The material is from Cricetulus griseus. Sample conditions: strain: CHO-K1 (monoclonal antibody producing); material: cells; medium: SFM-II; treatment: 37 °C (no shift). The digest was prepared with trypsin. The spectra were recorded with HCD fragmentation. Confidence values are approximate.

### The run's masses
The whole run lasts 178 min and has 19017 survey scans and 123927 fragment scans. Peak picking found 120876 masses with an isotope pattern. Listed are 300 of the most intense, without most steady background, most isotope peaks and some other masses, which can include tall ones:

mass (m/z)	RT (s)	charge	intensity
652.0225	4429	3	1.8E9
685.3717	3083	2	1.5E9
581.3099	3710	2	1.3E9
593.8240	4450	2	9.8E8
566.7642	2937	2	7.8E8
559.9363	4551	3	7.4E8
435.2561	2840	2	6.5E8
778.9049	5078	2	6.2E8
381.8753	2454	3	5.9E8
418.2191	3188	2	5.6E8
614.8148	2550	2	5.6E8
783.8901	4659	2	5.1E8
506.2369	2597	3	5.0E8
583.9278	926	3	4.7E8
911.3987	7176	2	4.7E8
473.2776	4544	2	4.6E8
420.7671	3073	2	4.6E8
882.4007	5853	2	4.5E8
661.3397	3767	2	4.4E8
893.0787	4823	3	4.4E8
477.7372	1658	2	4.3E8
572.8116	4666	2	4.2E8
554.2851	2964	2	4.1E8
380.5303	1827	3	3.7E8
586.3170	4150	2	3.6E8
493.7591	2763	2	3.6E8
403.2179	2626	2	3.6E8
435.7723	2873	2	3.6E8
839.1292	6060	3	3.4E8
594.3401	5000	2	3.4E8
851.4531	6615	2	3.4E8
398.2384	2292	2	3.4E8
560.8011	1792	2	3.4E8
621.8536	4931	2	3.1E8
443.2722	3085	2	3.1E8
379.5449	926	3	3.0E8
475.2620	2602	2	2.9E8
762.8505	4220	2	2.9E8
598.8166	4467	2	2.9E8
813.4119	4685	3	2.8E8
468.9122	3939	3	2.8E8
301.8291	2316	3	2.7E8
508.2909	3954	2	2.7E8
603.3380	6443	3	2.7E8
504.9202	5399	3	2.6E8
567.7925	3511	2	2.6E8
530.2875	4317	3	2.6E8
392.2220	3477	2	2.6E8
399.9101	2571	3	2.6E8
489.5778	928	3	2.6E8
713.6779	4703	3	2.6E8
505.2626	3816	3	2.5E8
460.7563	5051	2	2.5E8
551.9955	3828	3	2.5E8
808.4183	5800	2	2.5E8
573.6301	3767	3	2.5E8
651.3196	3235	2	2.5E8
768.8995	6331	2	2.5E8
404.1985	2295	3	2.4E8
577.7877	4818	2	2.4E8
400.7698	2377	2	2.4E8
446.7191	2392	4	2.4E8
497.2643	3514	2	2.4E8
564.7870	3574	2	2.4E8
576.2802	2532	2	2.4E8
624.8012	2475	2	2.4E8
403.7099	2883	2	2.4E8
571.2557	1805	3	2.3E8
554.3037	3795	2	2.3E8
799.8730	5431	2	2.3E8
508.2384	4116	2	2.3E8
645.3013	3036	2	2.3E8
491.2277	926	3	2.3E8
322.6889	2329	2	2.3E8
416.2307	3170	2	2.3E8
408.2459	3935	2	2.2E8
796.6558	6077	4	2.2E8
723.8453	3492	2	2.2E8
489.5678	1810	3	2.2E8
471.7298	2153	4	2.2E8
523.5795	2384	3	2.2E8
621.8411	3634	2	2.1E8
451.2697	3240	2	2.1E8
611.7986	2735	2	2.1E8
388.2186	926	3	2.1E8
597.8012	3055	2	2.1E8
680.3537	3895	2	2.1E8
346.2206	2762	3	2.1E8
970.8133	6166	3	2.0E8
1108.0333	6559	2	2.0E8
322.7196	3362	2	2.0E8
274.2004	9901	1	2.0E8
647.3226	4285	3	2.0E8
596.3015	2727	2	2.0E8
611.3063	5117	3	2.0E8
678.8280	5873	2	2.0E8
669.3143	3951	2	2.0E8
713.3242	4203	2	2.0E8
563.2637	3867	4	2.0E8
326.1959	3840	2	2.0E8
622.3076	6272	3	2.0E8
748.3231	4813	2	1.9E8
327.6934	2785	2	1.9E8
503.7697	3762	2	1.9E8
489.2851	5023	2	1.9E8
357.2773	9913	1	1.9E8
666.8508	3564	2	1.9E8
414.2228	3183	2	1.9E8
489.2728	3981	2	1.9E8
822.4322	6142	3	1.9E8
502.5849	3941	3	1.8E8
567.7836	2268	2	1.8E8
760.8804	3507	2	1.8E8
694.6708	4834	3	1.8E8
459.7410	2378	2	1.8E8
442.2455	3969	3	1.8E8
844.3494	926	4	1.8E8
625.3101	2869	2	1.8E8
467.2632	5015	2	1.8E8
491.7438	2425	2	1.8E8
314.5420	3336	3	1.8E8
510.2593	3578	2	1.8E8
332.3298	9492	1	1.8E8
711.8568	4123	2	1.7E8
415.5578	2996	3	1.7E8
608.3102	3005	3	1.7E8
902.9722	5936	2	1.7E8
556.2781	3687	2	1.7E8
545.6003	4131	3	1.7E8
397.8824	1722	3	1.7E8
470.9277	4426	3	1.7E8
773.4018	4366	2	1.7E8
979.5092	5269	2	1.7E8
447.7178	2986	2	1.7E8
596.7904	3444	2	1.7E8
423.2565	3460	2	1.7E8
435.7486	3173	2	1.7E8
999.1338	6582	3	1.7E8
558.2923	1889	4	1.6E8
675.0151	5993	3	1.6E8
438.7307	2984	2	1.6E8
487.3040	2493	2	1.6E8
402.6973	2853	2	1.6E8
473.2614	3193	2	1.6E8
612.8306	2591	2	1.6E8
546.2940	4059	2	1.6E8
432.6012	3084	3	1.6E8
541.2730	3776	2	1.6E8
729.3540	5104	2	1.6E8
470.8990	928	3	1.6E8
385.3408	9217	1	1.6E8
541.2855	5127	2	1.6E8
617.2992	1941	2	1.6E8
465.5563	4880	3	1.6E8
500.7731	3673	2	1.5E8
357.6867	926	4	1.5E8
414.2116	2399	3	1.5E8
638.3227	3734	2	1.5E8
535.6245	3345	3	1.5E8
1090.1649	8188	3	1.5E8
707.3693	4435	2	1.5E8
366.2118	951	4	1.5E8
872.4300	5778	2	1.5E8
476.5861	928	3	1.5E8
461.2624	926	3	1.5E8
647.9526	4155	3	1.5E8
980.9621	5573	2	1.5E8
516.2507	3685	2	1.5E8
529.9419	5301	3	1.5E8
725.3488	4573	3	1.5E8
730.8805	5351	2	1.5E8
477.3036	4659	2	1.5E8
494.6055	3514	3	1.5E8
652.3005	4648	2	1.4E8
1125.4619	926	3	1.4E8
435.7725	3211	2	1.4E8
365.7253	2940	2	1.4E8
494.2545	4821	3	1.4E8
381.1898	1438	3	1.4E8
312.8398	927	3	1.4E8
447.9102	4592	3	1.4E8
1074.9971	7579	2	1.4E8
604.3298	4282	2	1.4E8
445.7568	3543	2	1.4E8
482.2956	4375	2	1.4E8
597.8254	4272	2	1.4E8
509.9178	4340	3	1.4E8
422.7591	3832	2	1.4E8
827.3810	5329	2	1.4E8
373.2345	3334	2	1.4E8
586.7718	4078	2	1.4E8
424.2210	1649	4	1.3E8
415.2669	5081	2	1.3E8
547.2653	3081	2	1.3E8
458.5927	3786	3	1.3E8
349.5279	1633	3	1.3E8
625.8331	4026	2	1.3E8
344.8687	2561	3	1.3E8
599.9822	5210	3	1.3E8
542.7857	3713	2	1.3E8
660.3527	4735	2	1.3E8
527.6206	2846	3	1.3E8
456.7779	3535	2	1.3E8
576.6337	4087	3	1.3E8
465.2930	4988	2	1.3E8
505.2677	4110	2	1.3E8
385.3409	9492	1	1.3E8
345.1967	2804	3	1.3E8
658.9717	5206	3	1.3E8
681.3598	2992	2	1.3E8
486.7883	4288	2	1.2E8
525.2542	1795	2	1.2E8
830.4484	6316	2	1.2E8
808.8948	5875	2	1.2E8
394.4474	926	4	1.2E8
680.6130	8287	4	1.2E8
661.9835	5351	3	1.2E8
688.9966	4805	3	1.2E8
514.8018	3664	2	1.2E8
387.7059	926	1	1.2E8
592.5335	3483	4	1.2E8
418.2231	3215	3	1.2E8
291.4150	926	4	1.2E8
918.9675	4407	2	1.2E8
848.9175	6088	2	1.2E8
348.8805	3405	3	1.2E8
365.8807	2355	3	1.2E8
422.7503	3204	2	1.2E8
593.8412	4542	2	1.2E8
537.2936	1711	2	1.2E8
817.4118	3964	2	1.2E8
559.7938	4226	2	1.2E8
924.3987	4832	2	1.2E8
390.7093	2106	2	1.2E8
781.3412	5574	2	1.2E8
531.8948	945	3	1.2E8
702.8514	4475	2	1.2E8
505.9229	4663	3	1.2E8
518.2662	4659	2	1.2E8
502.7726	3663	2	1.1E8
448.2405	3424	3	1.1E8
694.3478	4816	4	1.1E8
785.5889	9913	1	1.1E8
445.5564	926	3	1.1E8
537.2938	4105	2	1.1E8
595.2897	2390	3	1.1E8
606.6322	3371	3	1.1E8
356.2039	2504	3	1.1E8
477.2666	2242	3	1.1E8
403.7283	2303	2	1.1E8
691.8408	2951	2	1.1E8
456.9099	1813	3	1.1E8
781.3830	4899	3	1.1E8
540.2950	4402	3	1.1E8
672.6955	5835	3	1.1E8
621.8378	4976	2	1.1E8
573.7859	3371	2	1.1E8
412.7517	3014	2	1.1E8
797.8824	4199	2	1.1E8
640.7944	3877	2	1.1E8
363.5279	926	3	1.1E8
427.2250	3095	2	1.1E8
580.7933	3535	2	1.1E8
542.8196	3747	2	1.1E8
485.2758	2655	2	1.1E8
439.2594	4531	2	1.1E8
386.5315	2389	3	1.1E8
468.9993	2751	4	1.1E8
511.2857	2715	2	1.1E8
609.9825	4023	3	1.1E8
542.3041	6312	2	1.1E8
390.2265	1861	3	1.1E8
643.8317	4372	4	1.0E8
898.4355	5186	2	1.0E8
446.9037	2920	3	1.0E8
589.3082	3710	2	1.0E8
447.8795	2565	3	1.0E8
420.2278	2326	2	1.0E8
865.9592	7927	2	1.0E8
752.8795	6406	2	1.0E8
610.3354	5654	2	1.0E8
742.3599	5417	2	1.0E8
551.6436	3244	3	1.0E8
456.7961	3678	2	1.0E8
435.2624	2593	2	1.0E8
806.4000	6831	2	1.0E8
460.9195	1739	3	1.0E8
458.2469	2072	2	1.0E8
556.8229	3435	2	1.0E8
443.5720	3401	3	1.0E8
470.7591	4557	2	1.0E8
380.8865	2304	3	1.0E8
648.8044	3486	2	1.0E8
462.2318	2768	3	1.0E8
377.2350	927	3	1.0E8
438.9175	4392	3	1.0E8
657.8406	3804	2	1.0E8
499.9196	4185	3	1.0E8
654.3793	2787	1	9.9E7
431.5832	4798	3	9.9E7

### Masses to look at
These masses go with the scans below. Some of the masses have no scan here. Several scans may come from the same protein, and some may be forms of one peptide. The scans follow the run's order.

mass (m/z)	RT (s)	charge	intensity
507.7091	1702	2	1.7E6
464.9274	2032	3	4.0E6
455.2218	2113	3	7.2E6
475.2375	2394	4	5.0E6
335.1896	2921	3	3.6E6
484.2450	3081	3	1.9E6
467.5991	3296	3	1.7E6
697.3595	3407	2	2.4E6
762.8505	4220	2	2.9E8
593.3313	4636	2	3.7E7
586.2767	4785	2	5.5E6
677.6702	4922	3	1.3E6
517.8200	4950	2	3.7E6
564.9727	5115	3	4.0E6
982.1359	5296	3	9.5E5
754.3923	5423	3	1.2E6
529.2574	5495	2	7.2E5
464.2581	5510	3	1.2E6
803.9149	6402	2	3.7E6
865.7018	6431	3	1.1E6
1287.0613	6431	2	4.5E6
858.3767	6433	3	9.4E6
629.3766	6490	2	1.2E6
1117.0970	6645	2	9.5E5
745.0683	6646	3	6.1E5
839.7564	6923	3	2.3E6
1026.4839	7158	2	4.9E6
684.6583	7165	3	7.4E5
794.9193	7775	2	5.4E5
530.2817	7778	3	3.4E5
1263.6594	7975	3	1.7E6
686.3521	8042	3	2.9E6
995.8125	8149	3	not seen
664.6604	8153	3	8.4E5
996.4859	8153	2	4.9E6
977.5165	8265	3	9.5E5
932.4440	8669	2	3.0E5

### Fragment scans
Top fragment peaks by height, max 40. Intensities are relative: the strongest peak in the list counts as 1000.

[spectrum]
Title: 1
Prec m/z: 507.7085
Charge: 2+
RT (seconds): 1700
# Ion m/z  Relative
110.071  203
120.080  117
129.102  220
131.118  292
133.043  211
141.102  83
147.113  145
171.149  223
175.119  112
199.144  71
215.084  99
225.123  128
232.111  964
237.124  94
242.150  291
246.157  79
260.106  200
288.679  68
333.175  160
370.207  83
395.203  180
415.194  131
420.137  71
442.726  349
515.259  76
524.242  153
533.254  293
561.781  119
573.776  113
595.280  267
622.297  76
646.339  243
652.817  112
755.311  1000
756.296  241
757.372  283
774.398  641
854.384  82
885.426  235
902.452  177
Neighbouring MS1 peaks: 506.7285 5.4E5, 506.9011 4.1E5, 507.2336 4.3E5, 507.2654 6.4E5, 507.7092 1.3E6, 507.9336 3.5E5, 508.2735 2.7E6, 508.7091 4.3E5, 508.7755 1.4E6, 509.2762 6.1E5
Peptide call: C[Carbamidomethyl]VC[Carbamidomethyl]AEGYR
Chance of being right: 99%
Interpreted peaks:
- 133.043: a1
- 175.119: y1
- 232.111: a2
- 260.106: b2
- 395.203: y3
- 420.137: b3
- 524.242: y4
- 595.280: y5
- 755.311: y6
- 854.384: y7
Probable co-eluting peptide: IQQIAEGEK, 2+, precursor 508.27. Ions: y1 147.113, b2 242.150, y3 333.175, b3 370.207, y5 533.254, y6 646.339, y7 774.398, y8 902.452

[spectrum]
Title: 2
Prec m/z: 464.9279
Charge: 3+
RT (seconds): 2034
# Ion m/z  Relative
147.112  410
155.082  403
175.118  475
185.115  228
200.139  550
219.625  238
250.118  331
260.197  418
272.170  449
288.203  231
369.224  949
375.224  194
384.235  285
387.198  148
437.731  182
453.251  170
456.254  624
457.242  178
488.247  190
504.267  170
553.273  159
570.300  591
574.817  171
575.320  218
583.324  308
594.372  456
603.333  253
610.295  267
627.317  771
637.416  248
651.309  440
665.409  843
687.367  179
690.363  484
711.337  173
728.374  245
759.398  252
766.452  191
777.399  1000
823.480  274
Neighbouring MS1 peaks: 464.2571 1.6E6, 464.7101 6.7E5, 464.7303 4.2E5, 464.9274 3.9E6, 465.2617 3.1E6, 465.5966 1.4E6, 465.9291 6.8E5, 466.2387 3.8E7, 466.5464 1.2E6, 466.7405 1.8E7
Peptide call: NIRPIATGNSPPR
Chance of being right: 99%
Interpreted peaks:
- 175.118: y1
- 185.115: y3++
- 200.139: a2
- 219.625: y4-H2O++
- 272.170: y2
- 369.224: y3
- 375.224: b7-NH3++
- 384.235: b3
- 456.254: y4
- 504.267: b10-NH3++
- 553.273: y5-NH3
- 570.300: y5
- 574.817: y11-NH3++
- 575.320: y11-NH3++ isotope
- 583.324: y11++
- 594.372: b5
- 610.295: y6-NH3
- 627.317: y6
- 637.416: a6
- 665.409: b6
- 711.337: y7-NH3
- 728.374: y7
- 766.452: b7
- 823.480: b8

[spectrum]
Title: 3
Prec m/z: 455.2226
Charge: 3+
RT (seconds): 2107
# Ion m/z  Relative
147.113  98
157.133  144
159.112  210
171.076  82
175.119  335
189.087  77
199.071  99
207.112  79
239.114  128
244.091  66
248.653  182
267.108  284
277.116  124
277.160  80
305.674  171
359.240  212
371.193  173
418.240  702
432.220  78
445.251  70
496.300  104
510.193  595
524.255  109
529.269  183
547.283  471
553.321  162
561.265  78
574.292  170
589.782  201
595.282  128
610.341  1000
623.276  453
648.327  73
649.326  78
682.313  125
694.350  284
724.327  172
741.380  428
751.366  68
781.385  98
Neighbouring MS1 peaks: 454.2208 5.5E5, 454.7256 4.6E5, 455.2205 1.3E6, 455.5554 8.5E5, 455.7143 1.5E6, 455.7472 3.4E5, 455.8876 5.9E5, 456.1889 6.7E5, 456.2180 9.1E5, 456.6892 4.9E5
Peptide call: HEAGDIMGGHAIR
Chance of being right: 99%
Interpreted peaks:
- 175.119: y1
- 239.114: a2
- 244.091: AGD internal
- 248.653: y4++
- 267.108: b2
- 277.160: y5++
- 305.674: y6++
- 359.240: y3
- 371.193: y7++
- 496.300: y4
- 510.193: b5
- 553.321: y5
- 595.282: a6
- 610.341: y6
- 623.276: b6
- 741.380: y7

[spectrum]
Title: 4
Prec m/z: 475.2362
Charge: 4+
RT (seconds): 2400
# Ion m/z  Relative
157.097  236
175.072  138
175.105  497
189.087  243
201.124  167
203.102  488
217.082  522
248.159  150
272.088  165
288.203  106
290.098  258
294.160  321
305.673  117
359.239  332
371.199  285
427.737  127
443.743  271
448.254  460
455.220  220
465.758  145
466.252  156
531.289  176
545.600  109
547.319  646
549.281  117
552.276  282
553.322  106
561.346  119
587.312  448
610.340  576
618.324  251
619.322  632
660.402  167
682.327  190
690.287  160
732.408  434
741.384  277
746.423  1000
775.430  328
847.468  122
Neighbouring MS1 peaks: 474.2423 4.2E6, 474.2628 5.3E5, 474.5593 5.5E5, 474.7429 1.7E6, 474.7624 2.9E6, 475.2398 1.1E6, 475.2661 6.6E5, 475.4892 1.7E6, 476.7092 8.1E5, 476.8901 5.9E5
Against scan 3, this peptide measures about 534.27 Da heavier. Recurring here: scan 3's y3, y5, y6, y6++, y7 and y7++.
Peptide call: SGVYKHEAGDIMGGHAIR
Chance of being right: 99%
Interpreted peaks:
- 288.203: y2
- 305.673: y6++
- 359.239: y3
- 371.199: y7++
- 427.737: y8++
- 448.254: GVYK internal
- 455.220: y13+++
- 549.281: y11++
- 552.276: y15+++
- 553.322: y5
- 610.340: y6
- 682.327: y13++
- 741.384: y7

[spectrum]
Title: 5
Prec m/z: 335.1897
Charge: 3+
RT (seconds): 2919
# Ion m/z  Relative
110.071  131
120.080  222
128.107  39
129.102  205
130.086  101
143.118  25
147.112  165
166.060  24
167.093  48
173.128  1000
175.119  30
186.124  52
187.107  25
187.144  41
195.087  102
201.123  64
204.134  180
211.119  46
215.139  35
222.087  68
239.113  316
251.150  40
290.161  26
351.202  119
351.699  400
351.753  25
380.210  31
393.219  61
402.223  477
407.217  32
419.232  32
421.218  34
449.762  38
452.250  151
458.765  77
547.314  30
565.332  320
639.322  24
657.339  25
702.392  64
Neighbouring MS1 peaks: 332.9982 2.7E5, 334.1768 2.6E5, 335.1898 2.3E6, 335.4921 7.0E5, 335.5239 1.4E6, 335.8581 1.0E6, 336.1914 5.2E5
Peptide call: SLTHLTFGK
Chance of being right: 99%
Interpreted peaks:
- 110.071: immonium H
- 120.080: immonium F
- 129.102: y1-H2O
- 130.086: y1-NH3
- 147.112: y1
- 173.128: a2
- 186.124: y2-H2O
- 187.107: y2-NH3
- 187.144: LT-CO internal
- 201.123: b2
- 204.134: y2
- 211.119: TH-CO internal
- 215.139: LT internal
- 239.113: TH internal
- 251.150: HL internal
- 351.202: y3
- 351.699: y6++
- 393.219: y7-H2O++
- 402.223: y7++
- 421.218: b4-H2O
- 449.762: y8-H2O++
- 452.250: y4
- 458.765: y8++
- 565.332: y5
- 702.392: y6

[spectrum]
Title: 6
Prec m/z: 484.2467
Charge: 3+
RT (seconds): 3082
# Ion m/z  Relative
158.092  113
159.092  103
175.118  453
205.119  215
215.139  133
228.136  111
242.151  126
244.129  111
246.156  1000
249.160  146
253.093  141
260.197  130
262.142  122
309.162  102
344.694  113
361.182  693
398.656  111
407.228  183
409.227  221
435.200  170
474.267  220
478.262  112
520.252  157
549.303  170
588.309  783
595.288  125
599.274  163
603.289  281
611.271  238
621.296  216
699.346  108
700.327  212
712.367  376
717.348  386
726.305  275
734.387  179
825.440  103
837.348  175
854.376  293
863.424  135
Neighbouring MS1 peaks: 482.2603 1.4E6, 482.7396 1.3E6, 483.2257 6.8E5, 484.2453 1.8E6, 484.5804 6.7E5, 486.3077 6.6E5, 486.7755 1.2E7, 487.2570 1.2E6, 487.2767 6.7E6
Peptide call: APHDVTLENIDAR
Chance of being right: 99%
Interpreted peaks:
- 158.092: y1-NH3
- 175.118: y1
- 215.139: TL internal
- 228.136: NI internal
- 246.156: y2
- 253.093: HD internal
- 361.182: y3
- 474.267: y4
- 520.252: b5
- 588.309: y5
- 603.289: b11++
- 621.296: b6
- 699.346: y6-H2O
- 700.327: y6-NH3
- 717.348: y6
- 734.387: b7
- 863.424: b8
Probable co-eluting peptide: AALYAAPYK, 2+, precursor 484.26. Ions: y3 407.228, y4 478.262, y5 549.303, y6 712.367

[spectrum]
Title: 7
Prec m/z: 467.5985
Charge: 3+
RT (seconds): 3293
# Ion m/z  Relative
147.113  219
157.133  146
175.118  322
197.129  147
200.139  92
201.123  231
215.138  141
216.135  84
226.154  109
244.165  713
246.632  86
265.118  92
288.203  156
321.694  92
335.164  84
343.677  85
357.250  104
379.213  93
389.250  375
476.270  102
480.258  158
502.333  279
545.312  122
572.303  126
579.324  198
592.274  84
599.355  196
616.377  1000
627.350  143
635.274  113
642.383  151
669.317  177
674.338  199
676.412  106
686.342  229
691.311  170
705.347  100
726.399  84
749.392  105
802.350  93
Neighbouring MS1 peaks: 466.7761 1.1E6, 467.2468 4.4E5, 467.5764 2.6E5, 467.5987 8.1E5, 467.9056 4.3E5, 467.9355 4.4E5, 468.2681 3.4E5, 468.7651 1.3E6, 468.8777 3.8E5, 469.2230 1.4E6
Peptide call: SKDLQNVNITLR
Chance of being right: 99%
Interpreted peaks:
- 175.118: y1
- 197.129: IT-H2O internal
- 215.138: IT internal
- 216.135: b2
- 288.203: y2
- 335.164: b6-NH3++
- 343.677: b6++
- 389.250: y3
- 502.333: y4
- 572.303: b5
- 599.355: y5-NH3
- 616.377: y5
- 669.317: b6-NH3
- 686.342: b6

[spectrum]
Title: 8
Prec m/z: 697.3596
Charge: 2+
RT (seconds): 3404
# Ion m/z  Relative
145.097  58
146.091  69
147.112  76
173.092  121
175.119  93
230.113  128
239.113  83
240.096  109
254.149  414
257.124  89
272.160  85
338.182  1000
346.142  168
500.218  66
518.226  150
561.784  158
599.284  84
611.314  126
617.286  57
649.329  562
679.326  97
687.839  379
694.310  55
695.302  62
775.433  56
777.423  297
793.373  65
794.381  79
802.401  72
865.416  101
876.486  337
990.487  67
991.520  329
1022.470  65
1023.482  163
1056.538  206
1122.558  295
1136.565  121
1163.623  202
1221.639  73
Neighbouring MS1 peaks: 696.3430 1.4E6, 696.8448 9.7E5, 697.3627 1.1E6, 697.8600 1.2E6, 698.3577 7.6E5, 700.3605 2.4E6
Peptide call: ATVMDVKPVDYR
Chance of being right: 99%
Interpreted peaks:
- 145.097: a2
- 173.092: b2
- 175.119: y1
- 254.149: b3-H2O
- 272.160: b3
- 338.182: y2
- 346.142: VMD internal
- 500.218: b5-H2O
- 518.226: b5
- 561.784: y9++
- 599.284: b6-H2O
- 611.314: y10++
- 649.329: y5
- 777.423: y6
- 876.486: y7
- 991.520: y8
- 1056.538: b10
- 1122.558: y9

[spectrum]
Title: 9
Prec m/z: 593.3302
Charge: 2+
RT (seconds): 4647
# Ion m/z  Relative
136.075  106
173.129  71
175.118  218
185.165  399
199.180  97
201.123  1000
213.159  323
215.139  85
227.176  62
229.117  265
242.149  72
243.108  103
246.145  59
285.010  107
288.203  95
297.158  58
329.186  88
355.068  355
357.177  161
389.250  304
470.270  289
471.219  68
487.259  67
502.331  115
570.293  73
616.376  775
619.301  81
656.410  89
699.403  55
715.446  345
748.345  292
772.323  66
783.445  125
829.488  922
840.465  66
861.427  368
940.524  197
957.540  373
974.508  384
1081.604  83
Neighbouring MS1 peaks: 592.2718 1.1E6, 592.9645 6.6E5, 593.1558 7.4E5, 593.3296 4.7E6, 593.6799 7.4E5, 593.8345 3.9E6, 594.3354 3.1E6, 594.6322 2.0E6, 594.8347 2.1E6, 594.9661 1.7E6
Compared with scan 7, this peptide measures about 215.13 Da lighter. Shared peaks include scan 7's y1, y2, y3, y4 and y5. Moved by the same mass: that scan's b5 to 357.177 (b3 here), b6 to 471.219 (b4 here).
Peptide call: DLQNVNITLR
Chance of being right: 99%
Interpreted peaks:
- 175.118: y1
- 201.123: a2
- 215.139: IT internal
- 229.117: b2
- 242.149: LQ internal
- 243.108: QN internal
- 288.203: y2
- 329.186: a3
- 357.177: b3
- 389.250: y3
- 470.270: y8-H2O++
- 471.219: b4
- 502.331: y4
- 570.293: b5
- 616.376: y5
- 715.446: y6
- 829.488: y7
- 940.524: y8-NH3
- 957.540: y8

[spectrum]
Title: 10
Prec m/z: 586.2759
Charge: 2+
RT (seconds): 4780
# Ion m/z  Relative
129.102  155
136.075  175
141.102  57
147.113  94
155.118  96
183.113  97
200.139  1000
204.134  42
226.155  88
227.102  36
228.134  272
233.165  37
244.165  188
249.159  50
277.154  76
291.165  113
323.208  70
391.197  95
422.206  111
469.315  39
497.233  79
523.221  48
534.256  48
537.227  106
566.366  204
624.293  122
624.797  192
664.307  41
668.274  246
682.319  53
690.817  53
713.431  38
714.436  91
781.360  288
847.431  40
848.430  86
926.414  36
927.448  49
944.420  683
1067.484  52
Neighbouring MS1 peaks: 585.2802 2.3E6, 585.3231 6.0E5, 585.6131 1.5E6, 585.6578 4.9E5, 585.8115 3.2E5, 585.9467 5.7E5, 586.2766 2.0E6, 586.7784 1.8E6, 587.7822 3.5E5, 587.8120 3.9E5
Peptide call: NIYLMDMSGK
Chance of being right: 99%
Interpreted peaks:
- 129.102: y1-H2O
- 136.075: immonium Y
- 147.113: y1
- 200.139: a2
- 204.134: y2
- 228.134: b2
- 249.159: IY-CO internal
- 277.154: IY internal
- 291.165: y3
- 391.197: b3
- 422.206: y4
- 523.221: YLMD internal
- 537.227: y5
- 668.274: y6
- 781.360: y7
- 926.414: y8-H2O
- 944.420: y8

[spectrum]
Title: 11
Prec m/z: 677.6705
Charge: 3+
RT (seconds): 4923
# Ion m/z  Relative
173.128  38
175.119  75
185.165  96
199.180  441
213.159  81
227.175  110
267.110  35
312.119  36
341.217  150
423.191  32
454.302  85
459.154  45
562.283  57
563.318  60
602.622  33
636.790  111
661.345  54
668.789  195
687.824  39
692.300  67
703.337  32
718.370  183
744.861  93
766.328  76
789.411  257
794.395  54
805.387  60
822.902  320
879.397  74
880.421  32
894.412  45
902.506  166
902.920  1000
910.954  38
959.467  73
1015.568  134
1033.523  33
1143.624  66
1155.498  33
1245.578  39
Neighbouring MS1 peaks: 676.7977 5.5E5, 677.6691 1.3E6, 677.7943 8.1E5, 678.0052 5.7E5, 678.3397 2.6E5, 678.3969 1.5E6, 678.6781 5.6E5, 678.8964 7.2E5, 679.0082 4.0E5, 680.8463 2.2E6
Peptide call: LIC[Carbamidomethyl]GVSRPDEVLEC[Carbamidomethyl]VER
Chance of being right: 99%
Interpreted peaks:
- 175.119: y1
- 199.180: a2
- 227.175: b2
- 661.345: b12-H2O++
- 692.300: y5
- 744.861: y12++
- 794.395: y13++
- 805.387: y6
- 822.902: y14++
- 894.412: y15-NH3++
- 902.920: y15++
- 959.467: y16++
- 1245.578: y10
Probable co-eluting peptide: IVQLLAGVADQTK, 2+, precursor 678.40. Ions: b2 213.159, b3 341.217, b4 454.302, y5 562.283, y7 718.370, y8 789.411

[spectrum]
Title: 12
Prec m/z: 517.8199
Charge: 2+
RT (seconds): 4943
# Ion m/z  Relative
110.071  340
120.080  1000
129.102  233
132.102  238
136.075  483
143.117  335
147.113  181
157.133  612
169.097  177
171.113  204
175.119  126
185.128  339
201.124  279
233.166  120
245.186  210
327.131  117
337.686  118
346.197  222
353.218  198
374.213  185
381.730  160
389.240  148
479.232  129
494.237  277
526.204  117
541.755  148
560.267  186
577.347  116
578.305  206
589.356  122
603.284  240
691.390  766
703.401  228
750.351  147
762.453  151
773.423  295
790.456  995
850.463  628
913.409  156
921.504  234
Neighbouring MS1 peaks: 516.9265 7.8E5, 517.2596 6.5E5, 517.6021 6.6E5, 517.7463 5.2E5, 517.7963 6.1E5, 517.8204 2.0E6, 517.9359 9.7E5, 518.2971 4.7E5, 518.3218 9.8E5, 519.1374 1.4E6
Peptide call: unidentified
Some peaks fit a peptide that may have been co-isolated: LAFNSLLEK, 2+, precursor 517.80. Ions: y1 147.113, b2 185.128, y3 389.240, y5 589.356, y6 703.401, y7 850.463, y8 921.504

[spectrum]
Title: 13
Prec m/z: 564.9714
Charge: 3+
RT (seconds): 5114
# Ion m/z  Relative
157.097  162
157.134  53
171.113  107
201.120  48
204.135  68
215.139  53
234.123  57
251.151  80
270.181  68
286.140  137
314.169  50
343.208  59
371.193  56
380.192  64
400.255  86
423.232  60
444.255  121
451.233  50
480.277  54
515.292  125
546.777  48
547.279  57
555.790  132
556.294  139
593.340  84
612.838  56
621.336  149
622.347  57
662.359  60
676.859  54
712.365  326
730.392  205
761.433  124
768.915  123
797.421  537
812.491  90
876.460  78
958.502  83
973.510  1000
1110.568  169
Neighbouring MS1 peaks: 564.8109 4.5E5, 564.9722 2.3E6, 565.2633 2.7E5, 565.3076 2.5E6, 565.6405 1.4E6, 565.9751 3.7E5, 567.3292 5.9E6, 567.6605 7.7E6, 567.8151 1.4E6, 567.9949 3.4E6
Peptide call: VGLAELHPDVFATAPR
Chance of being right: 99%
Interpreted peaks:
- 157.097: b2
- 171.113: GL internal
- 251.151: LH internal
- 270.181: b3
- 314.169: LAE internal
- 343.208: y3
- 371.193: GLAE internal
- 380.192: ELH internal
- 444.255: y4
- 451.233: AELH internal
- 515.292: y5
- 546.777: y10-H2O++
- 547.279: y10-NH3++
- 555.790: y10++
- 556.294: y10++ isotope
- 662.359: y6
- 676.859: y12++
- 712.365: y13++
- 761.433: y7
- 768.915: y14++
- 797.421: y15++
- 876.460: y8
- 973.510: y9
- 1110.568: y10

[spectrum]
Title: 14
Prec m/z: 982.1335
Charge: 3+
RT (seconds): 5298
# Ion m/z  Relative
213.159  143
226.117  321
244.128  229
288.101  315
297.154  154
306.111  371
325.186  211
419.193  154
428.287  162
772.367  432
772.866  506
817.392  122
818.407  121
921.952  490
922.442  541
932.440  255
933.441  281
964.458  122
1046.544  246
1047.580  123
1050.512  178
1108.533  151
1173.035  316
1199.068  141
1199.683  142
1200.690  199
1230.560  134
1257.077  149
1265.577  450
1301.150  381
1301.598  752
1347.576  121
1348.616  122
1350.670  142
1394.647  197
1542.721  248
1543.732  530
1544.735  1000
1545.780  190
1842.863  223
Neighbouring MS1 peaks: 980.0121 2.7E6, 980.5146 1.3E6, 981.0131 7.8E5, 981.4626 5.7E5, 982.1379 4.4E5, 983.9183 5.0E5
Peptide call: GVSVAGEEDGSLPGDHSSESPQ[Deamidated]VDTVLFK
Chance of being right: 75%
Alternatives: none of these, probability 25%
Interpreted peaks:
- 226.117: b3-H2O
- 244.128: b3
- 325.186: b4-H2O
- 922.442: y17++
- 1047.580: y9
- 1108.533: y21++
- 1173.035: y22++
- 1257.077: y24-H2O++
- 1301.598: y25++
- 1350.670: y12
- 1394.647: y27++

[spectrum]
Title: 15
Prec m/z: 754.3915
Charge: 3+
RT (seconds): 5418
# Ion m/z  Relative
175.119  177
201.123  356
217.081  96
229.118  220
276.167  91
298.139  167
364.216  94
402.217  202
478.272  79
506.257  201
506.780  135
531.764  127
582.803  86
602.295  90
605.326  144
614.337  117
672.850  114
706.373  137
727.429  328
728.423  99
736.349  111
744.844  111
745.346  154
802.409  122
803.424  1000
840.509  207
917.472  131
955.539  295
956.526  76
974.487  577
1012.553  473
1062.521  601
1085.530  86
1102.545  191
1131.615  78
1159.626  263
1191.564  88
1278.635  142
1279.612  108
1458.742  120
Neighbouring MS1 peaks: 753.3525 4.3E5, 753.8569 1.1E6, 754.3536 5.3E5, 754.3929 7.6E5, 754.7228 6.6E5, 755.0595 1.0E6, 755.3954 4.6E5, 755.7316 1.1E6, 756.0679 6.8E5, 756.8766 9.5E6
Peptide call: RPVGGFLLDGFQGNPTVTETR
Chance of being right: 99%
Interpreted peaks:
- 175.119: y1
- 201.123: TV internal
- 229.118: LD internal
- 276.167: y2
- 364.216: b7++
- 402.217: y7++
- 478.272: b9++
- 506.257: y4
- 506.780: b10++
- 605.326: y5
- 614.337: b6
- 672.850: b13++
- 706.373: y6
- 727.429: b7
- 803.424: y7
- 840.509: b8
- 917.472: y8
- 955.539: b9
- 974.487: y9
- 1012.553: b10
- 1085.530: y10-NH3
- 1102.545: y10
- 1159.626: b11
- 1458.742: b14

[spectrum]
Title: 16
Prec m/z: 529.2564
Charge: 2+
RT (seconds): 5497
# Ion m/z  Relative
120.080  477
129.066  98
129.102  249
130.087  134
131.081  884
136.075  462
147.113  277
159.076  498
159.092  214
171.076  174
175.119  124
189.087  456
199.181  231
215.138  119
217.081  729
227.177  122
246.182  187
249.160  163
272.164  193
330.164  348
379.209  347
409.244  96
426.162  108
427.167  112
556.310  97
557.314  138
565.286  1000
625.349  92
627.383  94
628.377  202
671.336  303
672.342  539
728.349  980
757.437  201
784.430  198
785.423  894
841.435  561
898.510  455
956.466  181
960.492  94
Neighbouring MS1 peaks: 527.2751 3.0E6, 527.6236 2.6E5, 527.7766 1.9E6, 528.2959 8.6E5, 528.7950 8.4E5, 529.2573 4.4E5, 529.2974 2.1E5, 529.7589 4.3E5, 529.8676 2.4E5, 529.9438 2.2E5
Peptide call: TDLYWGRF
Chance of being right: 99%
Interpreted peaks:
- 120.080: immonium F
- 136.075: immonium Y
- 159.092: immonium W
- 189.087: a2
- 217.081: b2
- 330.164: b3
- 379.209: y3
- 565.286: y4
- 728.349: y5
- 841.435: y6
- 956.466: y7

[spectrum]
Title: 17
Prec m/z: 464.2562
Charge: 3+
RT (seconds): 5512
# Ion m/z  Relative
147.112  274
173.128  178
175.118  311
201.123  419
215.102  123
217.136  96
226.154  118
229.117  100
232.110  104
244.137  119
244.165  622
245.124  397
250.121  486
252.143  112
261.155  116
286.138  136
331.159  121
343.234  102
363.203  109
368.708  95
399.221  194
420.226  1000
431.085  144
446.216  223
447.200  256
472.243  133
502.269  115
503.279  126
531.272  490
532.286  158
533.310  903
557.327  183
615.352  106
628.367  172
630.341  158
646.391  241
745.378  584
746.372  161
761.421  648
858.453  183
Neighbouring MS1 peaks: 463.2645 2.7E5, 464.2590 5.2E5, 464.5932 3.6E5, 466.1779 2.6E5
Peptide call: SKDSLVDIIGICK
Chance of being right: 99%
Interpreted peaks:
- 147.112: y1
- 173.128: SL-CO internal
- 201.123: SL internal
- 215.102: VD internal
- 229.117: DI internal
- 232.110: y2-H2O
- 250.121: y2
- 331.159: b3
- 363.203: y3
- 399.221: DIIG internal
- 420.226: y4
- 503.279: a5
- 531.272: b5
- 533.310: y5
- 630.341: b6
- 646.391: y6
- 745.378: b7
- 761.421: y7
- 858.453: b8

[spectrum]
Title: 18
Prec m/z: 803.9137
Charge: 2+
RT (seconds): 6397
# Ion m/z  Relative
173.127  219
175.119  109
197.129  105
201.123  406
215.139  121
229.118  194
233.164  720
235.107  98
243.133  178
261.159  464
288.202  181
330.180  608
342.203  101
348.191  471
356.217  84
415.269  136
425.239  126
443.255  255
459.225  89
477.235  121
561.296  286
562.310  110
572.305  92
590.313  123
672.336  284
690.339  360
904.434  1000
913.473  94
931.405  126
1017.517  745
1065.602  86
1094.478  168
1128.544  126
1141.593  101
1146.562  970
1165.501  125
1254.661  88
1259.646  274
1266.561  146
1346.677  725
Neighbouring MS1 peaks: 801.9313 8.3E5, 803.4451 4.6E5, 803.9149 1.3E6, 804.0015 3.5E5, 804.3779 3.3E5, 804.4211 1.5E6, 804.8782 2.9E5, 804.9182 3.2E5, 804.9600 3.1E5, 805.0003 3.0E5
Peptide call: LFSIELVDESGEIR
Chance of being right: 99%
Interpreted peaks:
- 173.127: SI-CO internal
- 175.119: y1
- 201.123: SI internal
- 215.139: IE-CO internal
- 233.164: a2
- 235.107: FS internal
- 243.133: IE internal
- 261.159: b2
- 288.202: y2
- 330.180: b3-H2O
- 342.203: ELV internal
- 348.191: b3
- 356.217: IEL internal
- 477.235: FSIE internal
- 561.296: y5
- 572.305: b5-H2O
- 590.313: b5
- 672.336: y6-H2O
- 690.339: y6
- 904.434: y8
- 1017.517: y9
- 1128.544: y10-H2O
- 1146.562: y10
- 1259.646: y11
- 1346.677: y12

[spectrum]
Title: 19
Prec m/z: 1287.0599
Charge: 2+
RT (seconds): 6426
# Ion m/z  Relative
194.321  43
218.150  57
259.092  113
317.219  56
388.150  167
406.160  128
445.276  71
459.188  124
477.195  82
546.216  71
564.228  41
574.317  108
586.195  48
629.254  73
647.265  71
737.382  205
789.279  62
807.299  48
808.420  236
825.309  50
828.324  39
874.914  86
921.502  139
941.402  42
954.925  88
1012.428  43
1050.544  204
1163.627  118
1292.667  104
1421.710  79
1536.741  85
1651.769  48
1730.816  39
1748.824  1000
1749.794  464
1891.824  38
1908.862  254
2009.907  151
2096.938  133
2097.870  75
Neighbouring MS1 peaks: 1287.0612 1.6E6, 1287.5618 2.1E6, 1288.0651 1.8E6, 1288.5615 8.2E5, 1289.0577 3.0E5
Peptide call: EEFASTC[Carbamidomethyl]PDDEEIELAYEQVAK
Chance of being right: 99%
Interpreted peaks:
- 218.150: y2
- 259.092: b2
- 317.219: y3
- 388.150: b3-H2O
- 406.160: b3
- 445.276: y4
- 459.188: b4-H2O
- 477.195: b4
- 546.216: b5-H2O
- 564.228: b5
- 574.317: y5
- 586.195: PDDEE internal
- 647.265: b6-H2O
- 737.382: y6
- 807.299: b7-H2O
- 808.420: y7
- 825.309: b7
- 874.914: y15++
- 921.502: y8
- 954.925: y16++
- 1050.544: y9
- 1163.627: y10
- 1292.667: y11
- 1421.710: y12
- 1536.741: y13
- 1651.769: y14
- 1730.816: y15-H2O
- 1748.824: y15
- 1891.824: y16-NH3
- 1908.862: y16
- 2009.907: y17
- 2096.938: y18

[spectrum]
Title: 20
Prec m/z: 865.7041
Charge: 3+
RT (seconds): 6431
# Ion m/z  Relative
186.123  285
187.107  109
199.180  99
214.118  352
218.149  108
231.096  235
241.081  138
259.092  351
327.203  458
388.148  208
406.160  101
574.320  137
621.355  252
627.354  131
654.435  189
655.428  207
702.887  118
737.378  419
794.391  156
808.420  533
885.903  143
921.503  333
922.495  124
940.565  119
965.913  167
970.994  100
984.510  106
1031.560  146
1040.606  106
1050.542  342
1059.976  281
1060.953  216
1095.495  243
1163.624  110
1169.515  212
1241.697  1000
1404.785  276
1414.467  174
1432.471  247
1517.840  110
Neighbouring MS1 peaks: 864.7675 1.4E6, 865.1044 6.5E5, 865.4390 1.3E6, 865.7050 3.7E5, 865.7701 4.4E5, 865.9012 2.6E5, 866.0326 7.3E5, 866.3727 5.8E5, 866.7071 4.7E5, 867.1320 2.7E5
Against scan 19, this peptide measures about 21.99 Da heavier. Recurring here: scan 19's b3, y2, y5, y6, y7, y8, y9 and y10. Shifted by that mass, divided by the ion's charge: scan 19's y15++ to 885.903, y16++ to 965.913.
Peptide call: EEFASTC[Carbamidomethyl]PDDEEIELAYEQVAK, carrying a sodium ion in place of a proton (+21.982 Da) at an undetermined site
Chance of being right: 90%
Interpreted peaks:
- 218.149: y2
- 231.096: a2
- 241.081: b2-H2O
- 259.092: b2
- 388.148: b3-H2O
- 406.160: b3
- 574.320: y5
- 737.378: y6
- 808.420: y7
- 885.903: y15++
- 921.503: y8
- 965.913: y16++
- 1050.542: y9
- 1059.976: y18++
- 1095.495: y19++
- 1163.624: y10
- 1414.467: b12-H2O
- 1432.471: b12

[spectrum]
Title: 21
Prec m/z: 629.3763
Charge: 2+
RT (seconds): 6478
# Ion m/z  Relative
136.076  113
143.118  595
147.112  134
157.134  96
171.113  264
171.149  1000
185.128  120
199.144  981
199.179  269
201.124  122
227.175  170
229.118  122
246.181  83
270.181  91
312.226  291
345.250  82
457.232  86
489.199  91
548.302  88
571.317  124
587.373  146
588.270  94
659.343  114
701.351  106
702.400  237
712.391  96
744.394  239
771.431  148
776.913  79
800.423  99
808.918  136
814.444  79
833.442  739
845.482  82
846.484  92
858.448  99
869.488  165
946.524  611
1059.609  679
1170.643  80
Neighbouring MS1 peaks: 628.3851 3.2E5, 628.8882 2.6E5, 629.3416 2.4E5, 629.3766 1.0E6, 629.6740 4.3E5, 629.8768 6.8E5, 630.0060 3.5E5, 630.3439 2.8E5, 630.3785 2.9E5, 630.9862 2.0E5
Peptide call: VVILMDLEVVK
Chance of being right: 99%
Interpreted peaks:
- 147.112: y1
- 171.149: a2
- 199.144: b2
- 199.179: IL-CO internal
- 201.124: DL-CO internal
- 227.175: IL internal
- 229.118: DL internal
- 246.181: y2
- 312.226: b3
- 345.250: y3
- 489.199: MDLE internal
- 587.373: y5
- 702.400: y6
- 833.442: y7
- 946.524: y8
- 1059.609: y9

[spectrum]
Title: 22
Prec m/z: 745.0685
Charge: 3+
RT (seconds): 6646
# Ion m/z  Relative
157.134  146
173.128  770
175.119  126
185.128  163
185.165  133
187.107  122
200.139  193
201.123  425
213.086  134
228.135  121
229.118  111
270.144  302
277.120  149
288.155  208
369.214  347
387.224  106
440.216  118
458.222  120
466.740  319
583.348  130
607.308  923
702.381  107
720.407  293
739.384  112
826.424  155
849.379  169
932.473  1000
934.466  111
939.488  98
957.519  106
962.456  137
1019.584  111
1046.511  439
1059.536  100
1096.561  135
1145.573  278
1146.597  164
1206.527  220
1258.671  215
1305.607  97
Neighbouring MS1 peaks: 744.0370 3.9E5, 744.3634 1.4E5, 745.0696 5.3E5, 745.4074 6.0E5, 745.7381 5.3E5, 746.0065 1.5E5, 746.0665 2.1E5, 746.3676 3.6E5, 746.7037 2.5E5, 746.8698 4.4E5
Peptide call: SLSVLSSSTIIVNPDIPEAYK
Chance of being right: 90%
Interpreted peaks:
- 173.128: a2
- 187.107: SV internal
- 201.123: b2
- 213.086: PD internal
- 229.118: DI internal
- 270.144: b3-H2O
- 288.155: b3
- 369.214: b4-H2O
- 387.224: b4
- 440.216: NPDI internal
- 458.222: y8-NH3++
- 466.740: y8++
- 607.308: y5
- 702.381: y6-H2O
- 932.473: y8
- 957.519: b10-H2O
- 1046.511: y9
- 1145.573: y10
- 1258.671: y11

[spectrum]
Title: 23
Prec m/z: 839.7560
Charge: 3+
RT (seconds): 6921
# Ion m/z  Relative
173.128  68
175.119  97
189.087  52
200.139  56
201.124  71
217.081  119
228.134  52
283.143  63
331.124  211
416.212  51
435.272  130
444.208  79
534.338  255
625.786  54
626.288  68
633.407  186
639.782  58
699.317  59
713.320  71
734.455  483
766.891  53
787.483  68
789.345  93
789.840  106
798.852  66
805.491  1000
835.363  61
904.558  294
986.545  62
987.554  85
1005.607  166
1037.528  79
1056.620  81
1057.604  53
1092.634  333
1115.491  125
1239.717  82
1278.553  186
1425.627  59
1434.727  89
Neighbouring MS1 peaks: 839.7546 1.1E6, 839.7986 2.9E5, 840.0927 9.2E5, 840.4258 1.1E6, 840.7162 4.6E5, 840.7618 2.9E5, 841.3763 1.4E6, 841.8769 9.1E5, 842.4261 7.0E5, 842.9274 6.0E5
Peptide call: SENLGQGDKADYFSTVATVVFLR
Chance of being right: 99%
Interpreted peaks:
- 173.128: TV-CO internal
- 175.119: y1
- 189.087: a2
- 200.139: KA internal
- 201.124: TV internal
- 217.081: b2
- 228.134: NL internal
- 331.124: b3
- 416.212: a4
- 435.272: y3
- 444.208: b4
- 534.338: y4
- 633.407: y5
- 639.782: b12++
- 713.320: b13++
- 734.455: y6
- 787.483: y7-H2O
- 805.491: y7
- 904.558: y8
- 1005.607: y9
- 1037.528: y19++
- 1092.634: y10
- 1115.491: b11
- 1239.717: y11
- 1278.553: b12
- 1425.627: b13

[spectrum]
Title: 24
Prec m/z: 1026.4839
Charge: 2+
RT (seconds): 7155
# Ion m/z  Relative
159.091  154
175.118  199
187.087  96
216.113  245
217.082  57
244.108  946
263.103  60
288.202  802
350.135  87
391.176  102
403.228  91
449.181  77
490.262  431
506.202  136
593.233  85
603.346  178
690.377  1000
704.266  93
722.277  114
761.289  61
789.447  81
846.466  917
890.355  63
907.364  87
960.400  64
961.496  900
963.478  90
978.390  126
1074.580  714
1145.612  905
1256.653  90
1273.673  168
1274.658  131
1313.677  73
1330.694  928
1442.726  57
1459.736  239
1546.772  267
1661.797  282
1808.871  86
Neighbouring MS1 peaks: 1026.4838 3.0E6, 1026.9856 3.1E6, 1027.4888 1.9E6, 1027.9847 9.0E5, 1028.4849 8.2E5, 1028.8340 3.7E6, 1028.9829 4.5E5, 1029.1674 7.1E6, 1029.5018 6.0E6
Peptide call: GWFDSEGQALDGVSISDLR
Chance of being right: 99%
Interpreted peaks:
- 159.091: immonium W
- 175.118: y1
- 216.113: a2
- 217.082: SE internal
- 244.108: b2
- 263.103: FD internal
- 288.202: y2
- 350.135: FDS internal
- 391.176: b3
- 403.228: y3
- 449.181: WFD internal
- 490.262: y4
- 506.202: b4
- 593.233: b5
- 603.346: y5
- 690.377: y6
- 704.266: b6-H2O
- 722.277: b6
- 761.289: b7-H2O
- 789.447: y7
- 846.466: y8
- 907.364: b8
- 961.496: y9
- 978.390: b9
- 1074.580: y10
- 1145.612: y11
- 1256.653: y12-NH3
- 1273.673: y12
- 1313.677: y13-NH3
- 1330.694: y13
- 1459.736: y14
- 1546.772: y15
- 1661.797: y16
- 1808.871: y17

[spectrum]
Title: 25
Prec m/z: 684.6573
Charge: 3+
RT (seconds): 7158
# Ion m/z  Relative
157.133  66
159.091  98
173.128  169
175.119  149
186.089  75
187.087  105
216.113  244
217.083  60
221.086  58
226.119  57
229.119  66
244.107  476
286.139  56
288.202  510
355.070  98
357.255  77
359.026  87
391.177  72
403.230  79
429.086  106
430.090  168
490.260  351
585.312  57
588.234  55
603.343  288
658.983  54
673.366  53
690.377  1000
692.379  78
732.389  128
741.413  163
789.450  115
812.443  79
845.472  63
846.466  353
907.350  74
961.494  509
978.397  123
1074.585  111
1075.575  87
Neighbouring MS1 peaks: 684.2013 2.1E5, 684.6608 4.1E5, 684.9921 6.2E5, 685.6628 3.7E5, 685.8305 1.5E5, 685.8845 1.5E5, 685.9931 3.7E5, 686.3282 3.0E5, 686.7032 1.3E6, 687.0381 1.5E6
The same neutral mass as scan 24, at another charge and at about the same time. Shared peaks include scan 24's y3, y4, y5, y6, y7, y8, y9 and y10.
Peptide call: GWFDSEGQALDGVSISDLR
Chance of being right: 99%
Interpreted peaks:
- 159.091: immonium W
- 175.119: y1
- 186.089: GQ internal
- 216.113: a2
- 217.083: SE internal
- 229.119: LD internal
- 244.107: b2
- 286.139: LDG internal
- 288.202: y2
- 391.177: b3
- 403.230: y3
- 490.260: y4
- 603.343: y5
- 690.377: y6
- 789.450: y7
- 846.466: y8
- 907.350: b8
- 961.494: y9
- 978.397: b9
- 1074.585: y10

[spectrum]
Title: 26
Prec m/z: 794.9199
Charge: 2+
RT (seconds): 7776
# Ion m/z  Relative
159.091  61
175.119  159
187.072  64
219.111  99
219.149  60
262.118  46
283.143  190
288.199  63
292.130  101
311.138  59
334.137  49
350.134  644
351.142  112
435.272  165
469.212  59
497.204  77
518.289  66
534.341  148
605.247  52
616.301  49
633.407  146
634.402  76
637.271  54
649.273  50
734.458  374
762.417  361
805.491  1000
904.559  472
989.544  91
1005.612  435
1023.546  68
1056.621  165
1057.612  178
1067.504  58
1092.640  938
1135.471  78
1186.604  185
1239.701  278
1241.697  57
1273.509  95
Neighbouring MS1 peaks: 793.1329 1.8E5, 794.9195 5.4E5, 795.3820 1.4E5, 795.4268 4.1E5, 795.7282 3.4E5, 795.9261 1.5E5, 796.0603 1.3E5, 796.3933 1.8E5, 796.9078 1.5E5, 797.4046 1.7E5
Relative to scan 23, the neutral mass is about 928.42 Da lighter. Shared peaks include that scan's y4, y5, y6, y7, y8, y9, y10 and y11. Moved by the same mass: that scan's b11 to 187.072 (b2 here), b12 to 350.134 (b3 here), b13 to 497.204 (b4 here).
Peptide call: ADYFSTVATVVFLR
Chance of being right: 99%
Interpreted peaks:
- 175.119: y1
- 187.072: b2
- 283.143: YF-CO internal
- 288.199: y2
- 311.138: YF internal
- 350.134: b3
- 435.272: y3
- 497.204: b4
- 534.341: y4
- 633.407: y5
- 734.458: y6
- 805.491: y7
- 904.559: y8
- 1005.612: y9
- 1092.640: y10
- 1239.701: y11

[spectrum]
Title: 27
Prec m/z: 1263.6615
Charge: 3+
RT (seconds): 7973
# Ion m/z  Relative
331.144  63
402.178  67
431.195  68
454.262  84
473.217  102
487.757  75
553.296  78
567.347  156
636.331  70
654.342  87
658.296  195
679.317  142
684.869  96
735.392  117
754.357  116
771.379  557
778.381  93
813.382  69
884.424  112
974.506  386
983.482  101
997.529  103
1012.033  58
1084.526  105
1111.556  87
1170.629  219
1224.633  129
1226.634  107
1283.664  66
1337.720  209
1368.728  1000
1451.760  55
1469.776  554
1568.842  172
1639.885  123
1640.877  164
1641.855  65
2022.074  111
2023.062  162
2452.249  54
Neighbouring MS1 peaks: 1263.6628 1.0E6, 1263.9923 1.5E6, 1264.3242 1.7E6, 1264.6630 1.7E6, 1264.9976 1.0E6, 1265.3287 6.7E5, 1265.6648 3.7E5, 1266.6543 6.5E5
Peptide call: AMQAAGQIPATALLPTMTPDGLAVTPTPVPVVGSQMTR
Chance of being right: 90%
Interpreted peaks:
- 331.144: b3
- 402.178: b4
- 431.195: PTMT internal
- 454.262: PATAL internal
- 473.217: b5
- 487.757: y9++
- 553.296: PDGLAV internal
- 567.347: PATALL internal
- 658.296: b7
- 679.317: y6
- 684.869: y13++
- 735.392: y14++
- 754.357: b8-NH3
- 771.379: b8
- 778.381: y7
- 974.506: y9
- 1111.556: b12
- 1170.629: y11
- 1224.633: b13
- 1226.634: y24++
- 1337.720: b14
- 1368.728: y13
- 1451.760: y14-H2O
- 1469.776: y14
- 1568.842: y15
- 1639.885: y16
- 1640.877: y16 isotope
- 2022.074: y20
- 2023.062: y20 isotope
- 2452.249: y24

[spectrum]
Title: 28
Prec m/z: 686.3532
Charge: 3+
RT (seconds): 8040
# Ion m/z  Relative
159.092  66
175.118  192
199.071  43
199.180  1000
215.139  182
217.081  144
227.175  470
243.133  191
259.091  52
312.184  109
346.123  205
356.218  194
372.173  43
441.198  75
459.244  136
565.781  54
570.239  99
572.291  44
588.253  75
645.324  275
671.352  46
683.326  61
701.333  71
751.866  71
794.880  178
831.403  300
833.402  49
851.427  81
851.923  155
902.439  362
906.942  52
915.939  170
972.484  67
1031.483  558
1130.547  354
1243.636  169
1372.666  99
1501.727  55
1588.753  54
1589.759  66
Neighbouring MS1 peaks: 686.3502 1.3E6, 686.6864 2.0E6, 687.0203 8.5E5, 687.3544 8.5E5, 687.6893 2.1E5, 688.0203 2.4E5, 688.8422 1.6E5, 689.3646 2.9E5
Peptide call: LLELSEELVEAWWFHR
Chance of being right: 99%
Interpreted peaks:
- 159.092: immonium W
- 175.118: y1
- 199.071: SE-H2O internal
- 199.180: a2
- 215.139: LE-CO internal
- 217.081: SE internal
- 227.175: b2
- 243.133: LE internal
- 259.091: EE internal
- 346.123: SEE internal
- 356.218: b3
- 372.173: EEL internal
- 459.244: y3
- 565.781: y8++
- 645.324: y4
- 794.880: y12++
- 831.403: y5
- 851.427: y13++
- 851.923: y13++ isotope
- 902.439: y6
- 906.942: y14-H2O++
- 915.939: y14++
- 972.484: y15++
- 1031.483: y7
- 1130.547: y8
- 1243.636: y9
- 1372.666: y10
- 1501.727: y11
- 1588.753: y12
- 1589.759: y12 isotope

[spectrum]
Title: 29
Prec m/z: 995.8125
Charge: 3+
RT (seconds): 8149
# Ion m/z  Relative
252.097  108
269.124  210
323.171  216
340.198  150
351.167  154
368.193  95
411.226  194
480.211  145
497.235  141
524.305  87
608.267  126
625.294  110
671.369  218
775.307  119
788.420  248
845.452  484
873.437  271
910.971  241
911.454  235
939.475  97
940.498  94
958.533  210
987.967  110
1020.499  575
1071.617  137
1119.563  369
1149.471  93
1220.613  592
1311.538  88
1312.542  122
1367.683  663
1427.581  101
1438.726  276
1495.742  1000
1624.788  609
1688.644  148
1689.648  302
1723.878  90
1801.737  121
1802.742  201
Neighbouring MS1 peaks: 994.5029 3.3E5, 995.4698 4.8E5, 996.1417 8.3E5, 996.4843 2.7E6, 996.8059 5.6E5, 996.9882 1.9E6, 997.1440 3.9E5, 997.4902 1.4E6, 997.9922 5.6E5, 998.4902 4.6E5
Peptide call: EIM[Oxidation]AEIYKNGPVEGAFTVFSDFLTYK
Chance of being right: 90%
Interpreted peaks:
- 269.124: NGP internal
- 368.193: NGPV internal
- 411.226: y3
- 524.305: y4
- 671.369: y5
- 873.437: y7
- 910.971: y16++
- 939.475: y17++
- 987.967: y18-NH3++
- 1020.499: y8
- 1119.563: y9
- 1220.613: y10
- 1367.683: y11
- 1438.726: y12
- 1495.742: y13
- 1624.788: y14
- 1723.878: y15

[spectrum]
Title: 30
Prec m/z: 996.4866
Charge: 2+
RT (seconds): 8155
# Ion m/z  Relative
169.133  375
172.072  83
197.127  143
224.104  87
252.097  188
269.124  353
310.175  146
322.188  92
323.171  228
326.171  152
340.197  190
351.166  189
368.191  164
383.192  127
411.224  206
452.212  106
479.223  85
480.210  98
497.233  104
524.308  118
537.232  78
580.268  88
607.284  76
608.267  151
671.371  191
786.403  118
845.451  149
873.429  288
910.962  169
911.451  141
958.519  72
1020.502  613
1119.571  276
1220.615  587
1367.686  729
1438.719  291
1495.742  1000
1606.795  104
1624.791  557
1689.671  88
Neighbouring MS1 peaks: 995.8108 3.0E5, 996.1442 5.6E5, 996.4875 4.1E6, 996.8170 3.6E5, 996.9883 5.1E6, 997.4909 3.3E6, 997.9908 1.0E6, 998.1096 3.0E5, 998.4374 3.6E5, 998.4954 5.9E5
Compared with scan 29, this peptide measures about 993.46 Da lighter. Recurring here: that scan's y8, y9, y10, y11, y12, y13, y14 and y16++.
Peptide call: NGPVEGAFTVFSDFLTYK
Chance of being right: 99%
Interpreted peaks:
- 169.133: PV-CO internal
- 172.072: b2
- 197.127: PV internal
- 252.097: b3-NH3
- 269.124: b3
- 310.175: y2
- 326.171: PVE internal
- 340.197: a4
- 351.166: b4-NH3
- 368.191: b4
- 383.192: GPVE internal
- 411.224: y3
- 479.223: b5-H2O
- 480.210: b5-NH3
- 497.233: b5
- 524.308: y4
- 537.232: b6-NH3
- 607.284: b7-H2O
- 608.267: b7-NH3
- 671.371: y5
- 786.403: y6
- 873.429: y7
- 910.962: y16++
- 1020.502: y8
- 1119.571: y9
- 1220.615: y10
- 1367.686: y11
- 1438.719: y12
- 1495.742: y13
- 1606.795: y14-H2O
- 1624.791: y14

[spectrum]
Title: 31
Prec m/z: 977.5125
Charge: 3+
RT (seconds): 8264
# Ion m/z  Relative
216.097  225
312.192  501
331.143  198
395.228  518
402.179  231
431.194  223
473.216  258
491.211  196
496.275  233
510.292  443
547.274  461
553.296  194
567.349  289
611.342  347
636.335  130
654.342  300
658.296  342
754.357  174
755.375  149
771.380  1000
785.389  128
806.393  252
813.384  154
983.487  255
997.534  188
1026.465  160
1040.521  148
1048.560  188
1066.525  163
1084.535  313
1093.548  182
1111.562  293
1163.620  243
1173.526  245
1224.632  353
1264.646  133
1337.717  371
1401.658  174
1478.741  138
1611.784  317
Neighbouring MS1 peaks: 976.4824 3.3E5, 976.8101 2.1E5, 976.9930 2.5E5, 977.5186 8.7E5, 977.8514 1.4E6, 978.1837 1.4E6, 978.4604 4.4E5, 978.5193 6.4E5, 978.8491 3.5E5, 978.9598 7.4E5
Against scan 27, the neutral mass is about 858.45 Da lighter. The peaks in common include scan 27's b3, b4, b5, b7, b8, b12, b13 and b14. Shifted by that mass: scan 27's y13 to 510.292 (y5 here), y14 to 611.342 (y6 here), y20 to 1163.620 (y12 here).
Peptide call: AMQAAGQIPATALLPTMTPDGLAVTPTPVP
Chance of being right: 90%
Interpreted peaks:
- 312.192: y3
- 331.143: b3
- 395.228: y4-H2O
- 402.179: b4
- 431.194: PTMT internal
- 473.216: b5
- 510.292: y5
- 553.296: PDGLAV internal
- 567.349: PATALL internal
- 611.342: y6
- 658.296: b7
- 754.357: b8-NH3
- 771.380: b8
- 1040.521: b11
- 1048.560: y11-H2O
- 1093.548: b12-H2O
- 1111.562: b12
- 1163.620: y12
- 1224.632: b13
- 1337.717: b14
- 1478.741: y15-H2O

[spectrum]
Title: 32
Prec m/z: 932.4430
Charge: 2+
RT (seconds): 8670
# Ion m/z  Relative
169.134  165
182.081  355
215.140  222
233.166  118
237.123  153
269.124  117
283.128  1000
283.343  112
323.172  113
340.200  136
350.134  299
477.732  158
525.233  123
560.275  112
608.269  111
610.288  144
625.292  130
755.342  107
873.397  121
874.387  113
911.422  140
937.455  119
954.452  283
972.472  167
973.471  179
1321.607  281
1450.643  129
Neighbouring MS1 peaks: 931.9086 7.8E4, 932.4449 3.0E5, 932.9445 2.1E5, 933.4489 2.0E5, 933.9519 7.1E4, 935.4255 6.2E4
Peptide call: NGPVEGAFTVFSDFLTY
Chance of being right: 90%
Interpreted peaks:
- 182.081: y1
- 215.140: LT internal
- 269.124: b3
- 283.128: y2
- 350.134: FSD internal
- 608.269: b7-NH3
- 625.292: b7
- 972.472: b10
- 973.471: y8-H2O
- 1321.607: b13

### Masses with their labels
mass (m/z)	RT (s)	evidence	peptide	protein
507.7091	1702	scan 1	C[Carbamidomethyl]VC[Carbamidomethyl]AEGYR	Creld1
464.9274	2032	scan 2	NIRPIATGNSPPR	Rpa1
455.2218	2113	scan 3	HEAGDIMGGHAIR	Ctsb
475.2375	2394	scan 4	SGVYKHEAGDIMGGHAIR	Ctsb
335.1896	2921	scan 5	SLTHLTFGK	Phb
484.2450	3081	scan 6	APHDVTLENIDAR	Osmr
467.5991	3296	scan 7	SKDLQNVNITLR	Phb
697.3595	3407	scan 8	ATVMDVKPVDYR	Rpa1
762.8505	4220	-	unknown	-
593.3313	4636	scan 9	DLQNVNITLR	Phb
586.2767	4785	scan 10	NIYLMDMSGK	Rpa1
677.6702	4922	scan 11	LIC[Carbamidomethyl]GVSRPDEVLEC[Carbamidomethyl]VER	QTRT2
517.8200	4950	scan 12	unknown	-
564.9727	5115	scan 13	VGLAELHPDVFATAPR	Mrpl4
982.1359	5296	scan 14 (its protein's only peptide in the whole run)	GVSVAGEEDGSLPGDHSSESPQ[Deamidated]VDTVLFK (uncertain)	Ankyrin repeat and KH domain-containing protein 1 isoform X2 (A0A9J7FG97), if the peptide is right (rests on one peptide)
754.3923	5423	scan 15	RPVGGFLLDGFQGNPTVTETR	QTRT2
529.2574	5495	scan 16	TDLYWGRF	Ctsb
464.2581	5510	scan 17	SKDSLVDIIGICK	Rpa1
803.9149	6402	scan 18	LFSIELVDESGEIR	Rpa1
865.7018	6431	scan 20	EEFASTC[Carbamidomethyl]PDDEEIELAYEQVAK with a sodium ion in place of a proton (+21.982 Da); the site is not settled	Clic1
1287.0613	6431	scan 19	EEFASTC[Carbamidomethyl]PDDEEIELAYEQVAK	Clic1
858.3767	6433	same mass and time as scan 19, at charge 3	EEFASTC[Carbamidomethyl]PDDEEIELAYEQVAK	Clic1
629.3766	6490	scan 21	VVILMDLEVVK	Rpa1
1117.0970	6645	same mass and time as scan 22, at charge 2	SLSVLSSSTIIVNPDIPEAYK	Rpa1
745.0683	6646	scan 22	SLSVLSSSTIIVNPDIPEAYK	Rpa1
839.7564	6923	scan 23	SENLGQGDKADYFSTVATVVFLR	Rpa1
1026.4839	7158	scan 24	GWFDSEGQALDGVSISDLR	Rpa1
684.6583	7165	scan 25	GWFDSEGQALDGVSISDLR	Rpa1
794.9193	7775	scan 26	ADYFSTVATVVFLR	Rpa1
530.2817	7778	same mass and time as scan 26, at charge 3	ADYFSTVATVVFLR	Rpa1
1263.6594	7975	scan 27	AMQAAGQIPATALLPTMTPDGLAVTPTPVPVVGSQMTR	U2af2
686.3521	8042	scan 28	LLELSEELVEAWWFHR	Creld1
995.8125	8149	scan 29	EIM[Oxidation]AEIYKNGPVEGAFTVFSDFLTYK	Ctsb
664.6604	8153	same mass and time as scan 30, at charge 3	NGPVEGAFTVFSDFLTYK	Ctsb
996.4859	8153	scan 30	NGPVEGAFTVFSDFLTYK	Ctsb
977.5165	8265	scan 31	AMQAAGQIPATALLPTMTPDGLAVTPTPVP	U2af2
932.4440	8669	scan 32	NGPVEGAFTVFSDFLTY	Ctsb

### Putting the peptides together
- Scans 1 and 28: 2 peptides of protein disulfide-isomerase (Creld1, G3GX32). These scans cover residues 108-123 and 330-337 of its 420 residues.
- Scans 2, 8, 10, 17, 18, 21, 22, 23, 24, 25 and 26: 10 peptides of Replication protein A subunit (Rpa1, A0A8C2LNG9). These scans cover residues 29-41, 93-103, 226-239, 317-329, 350-359, 395-415, 418-436, 455-477 and 594-605 of its 619 residues.
- Scans 3, 4, 16, 29, 30 and 32: 6 peptides of Cathepsin B (Ctsb, G3H0L9). These scans cover residues 238-281 and 332-339 of its 339 residues.
- Scans 5, 7 and 9: 3 peptides of Prohibitin (Phb, G3HJP6). These scans cover residues 82-93 and 169-177 of its 272 residues.
- Scans 11 and 15: 2 peptides of Queuine tRNA-ribosyltransferase accessory subunit 2 (QTRT2, G3H071). These scans cover residues 232-252 and 270-286 of its 435 residues.
- Scans 27 and 31: 2 peptides of Splicing factor U2AF subunit (U2af2, A0A8C2QCT9). These scans cover residues 109-146 of its 475 residues.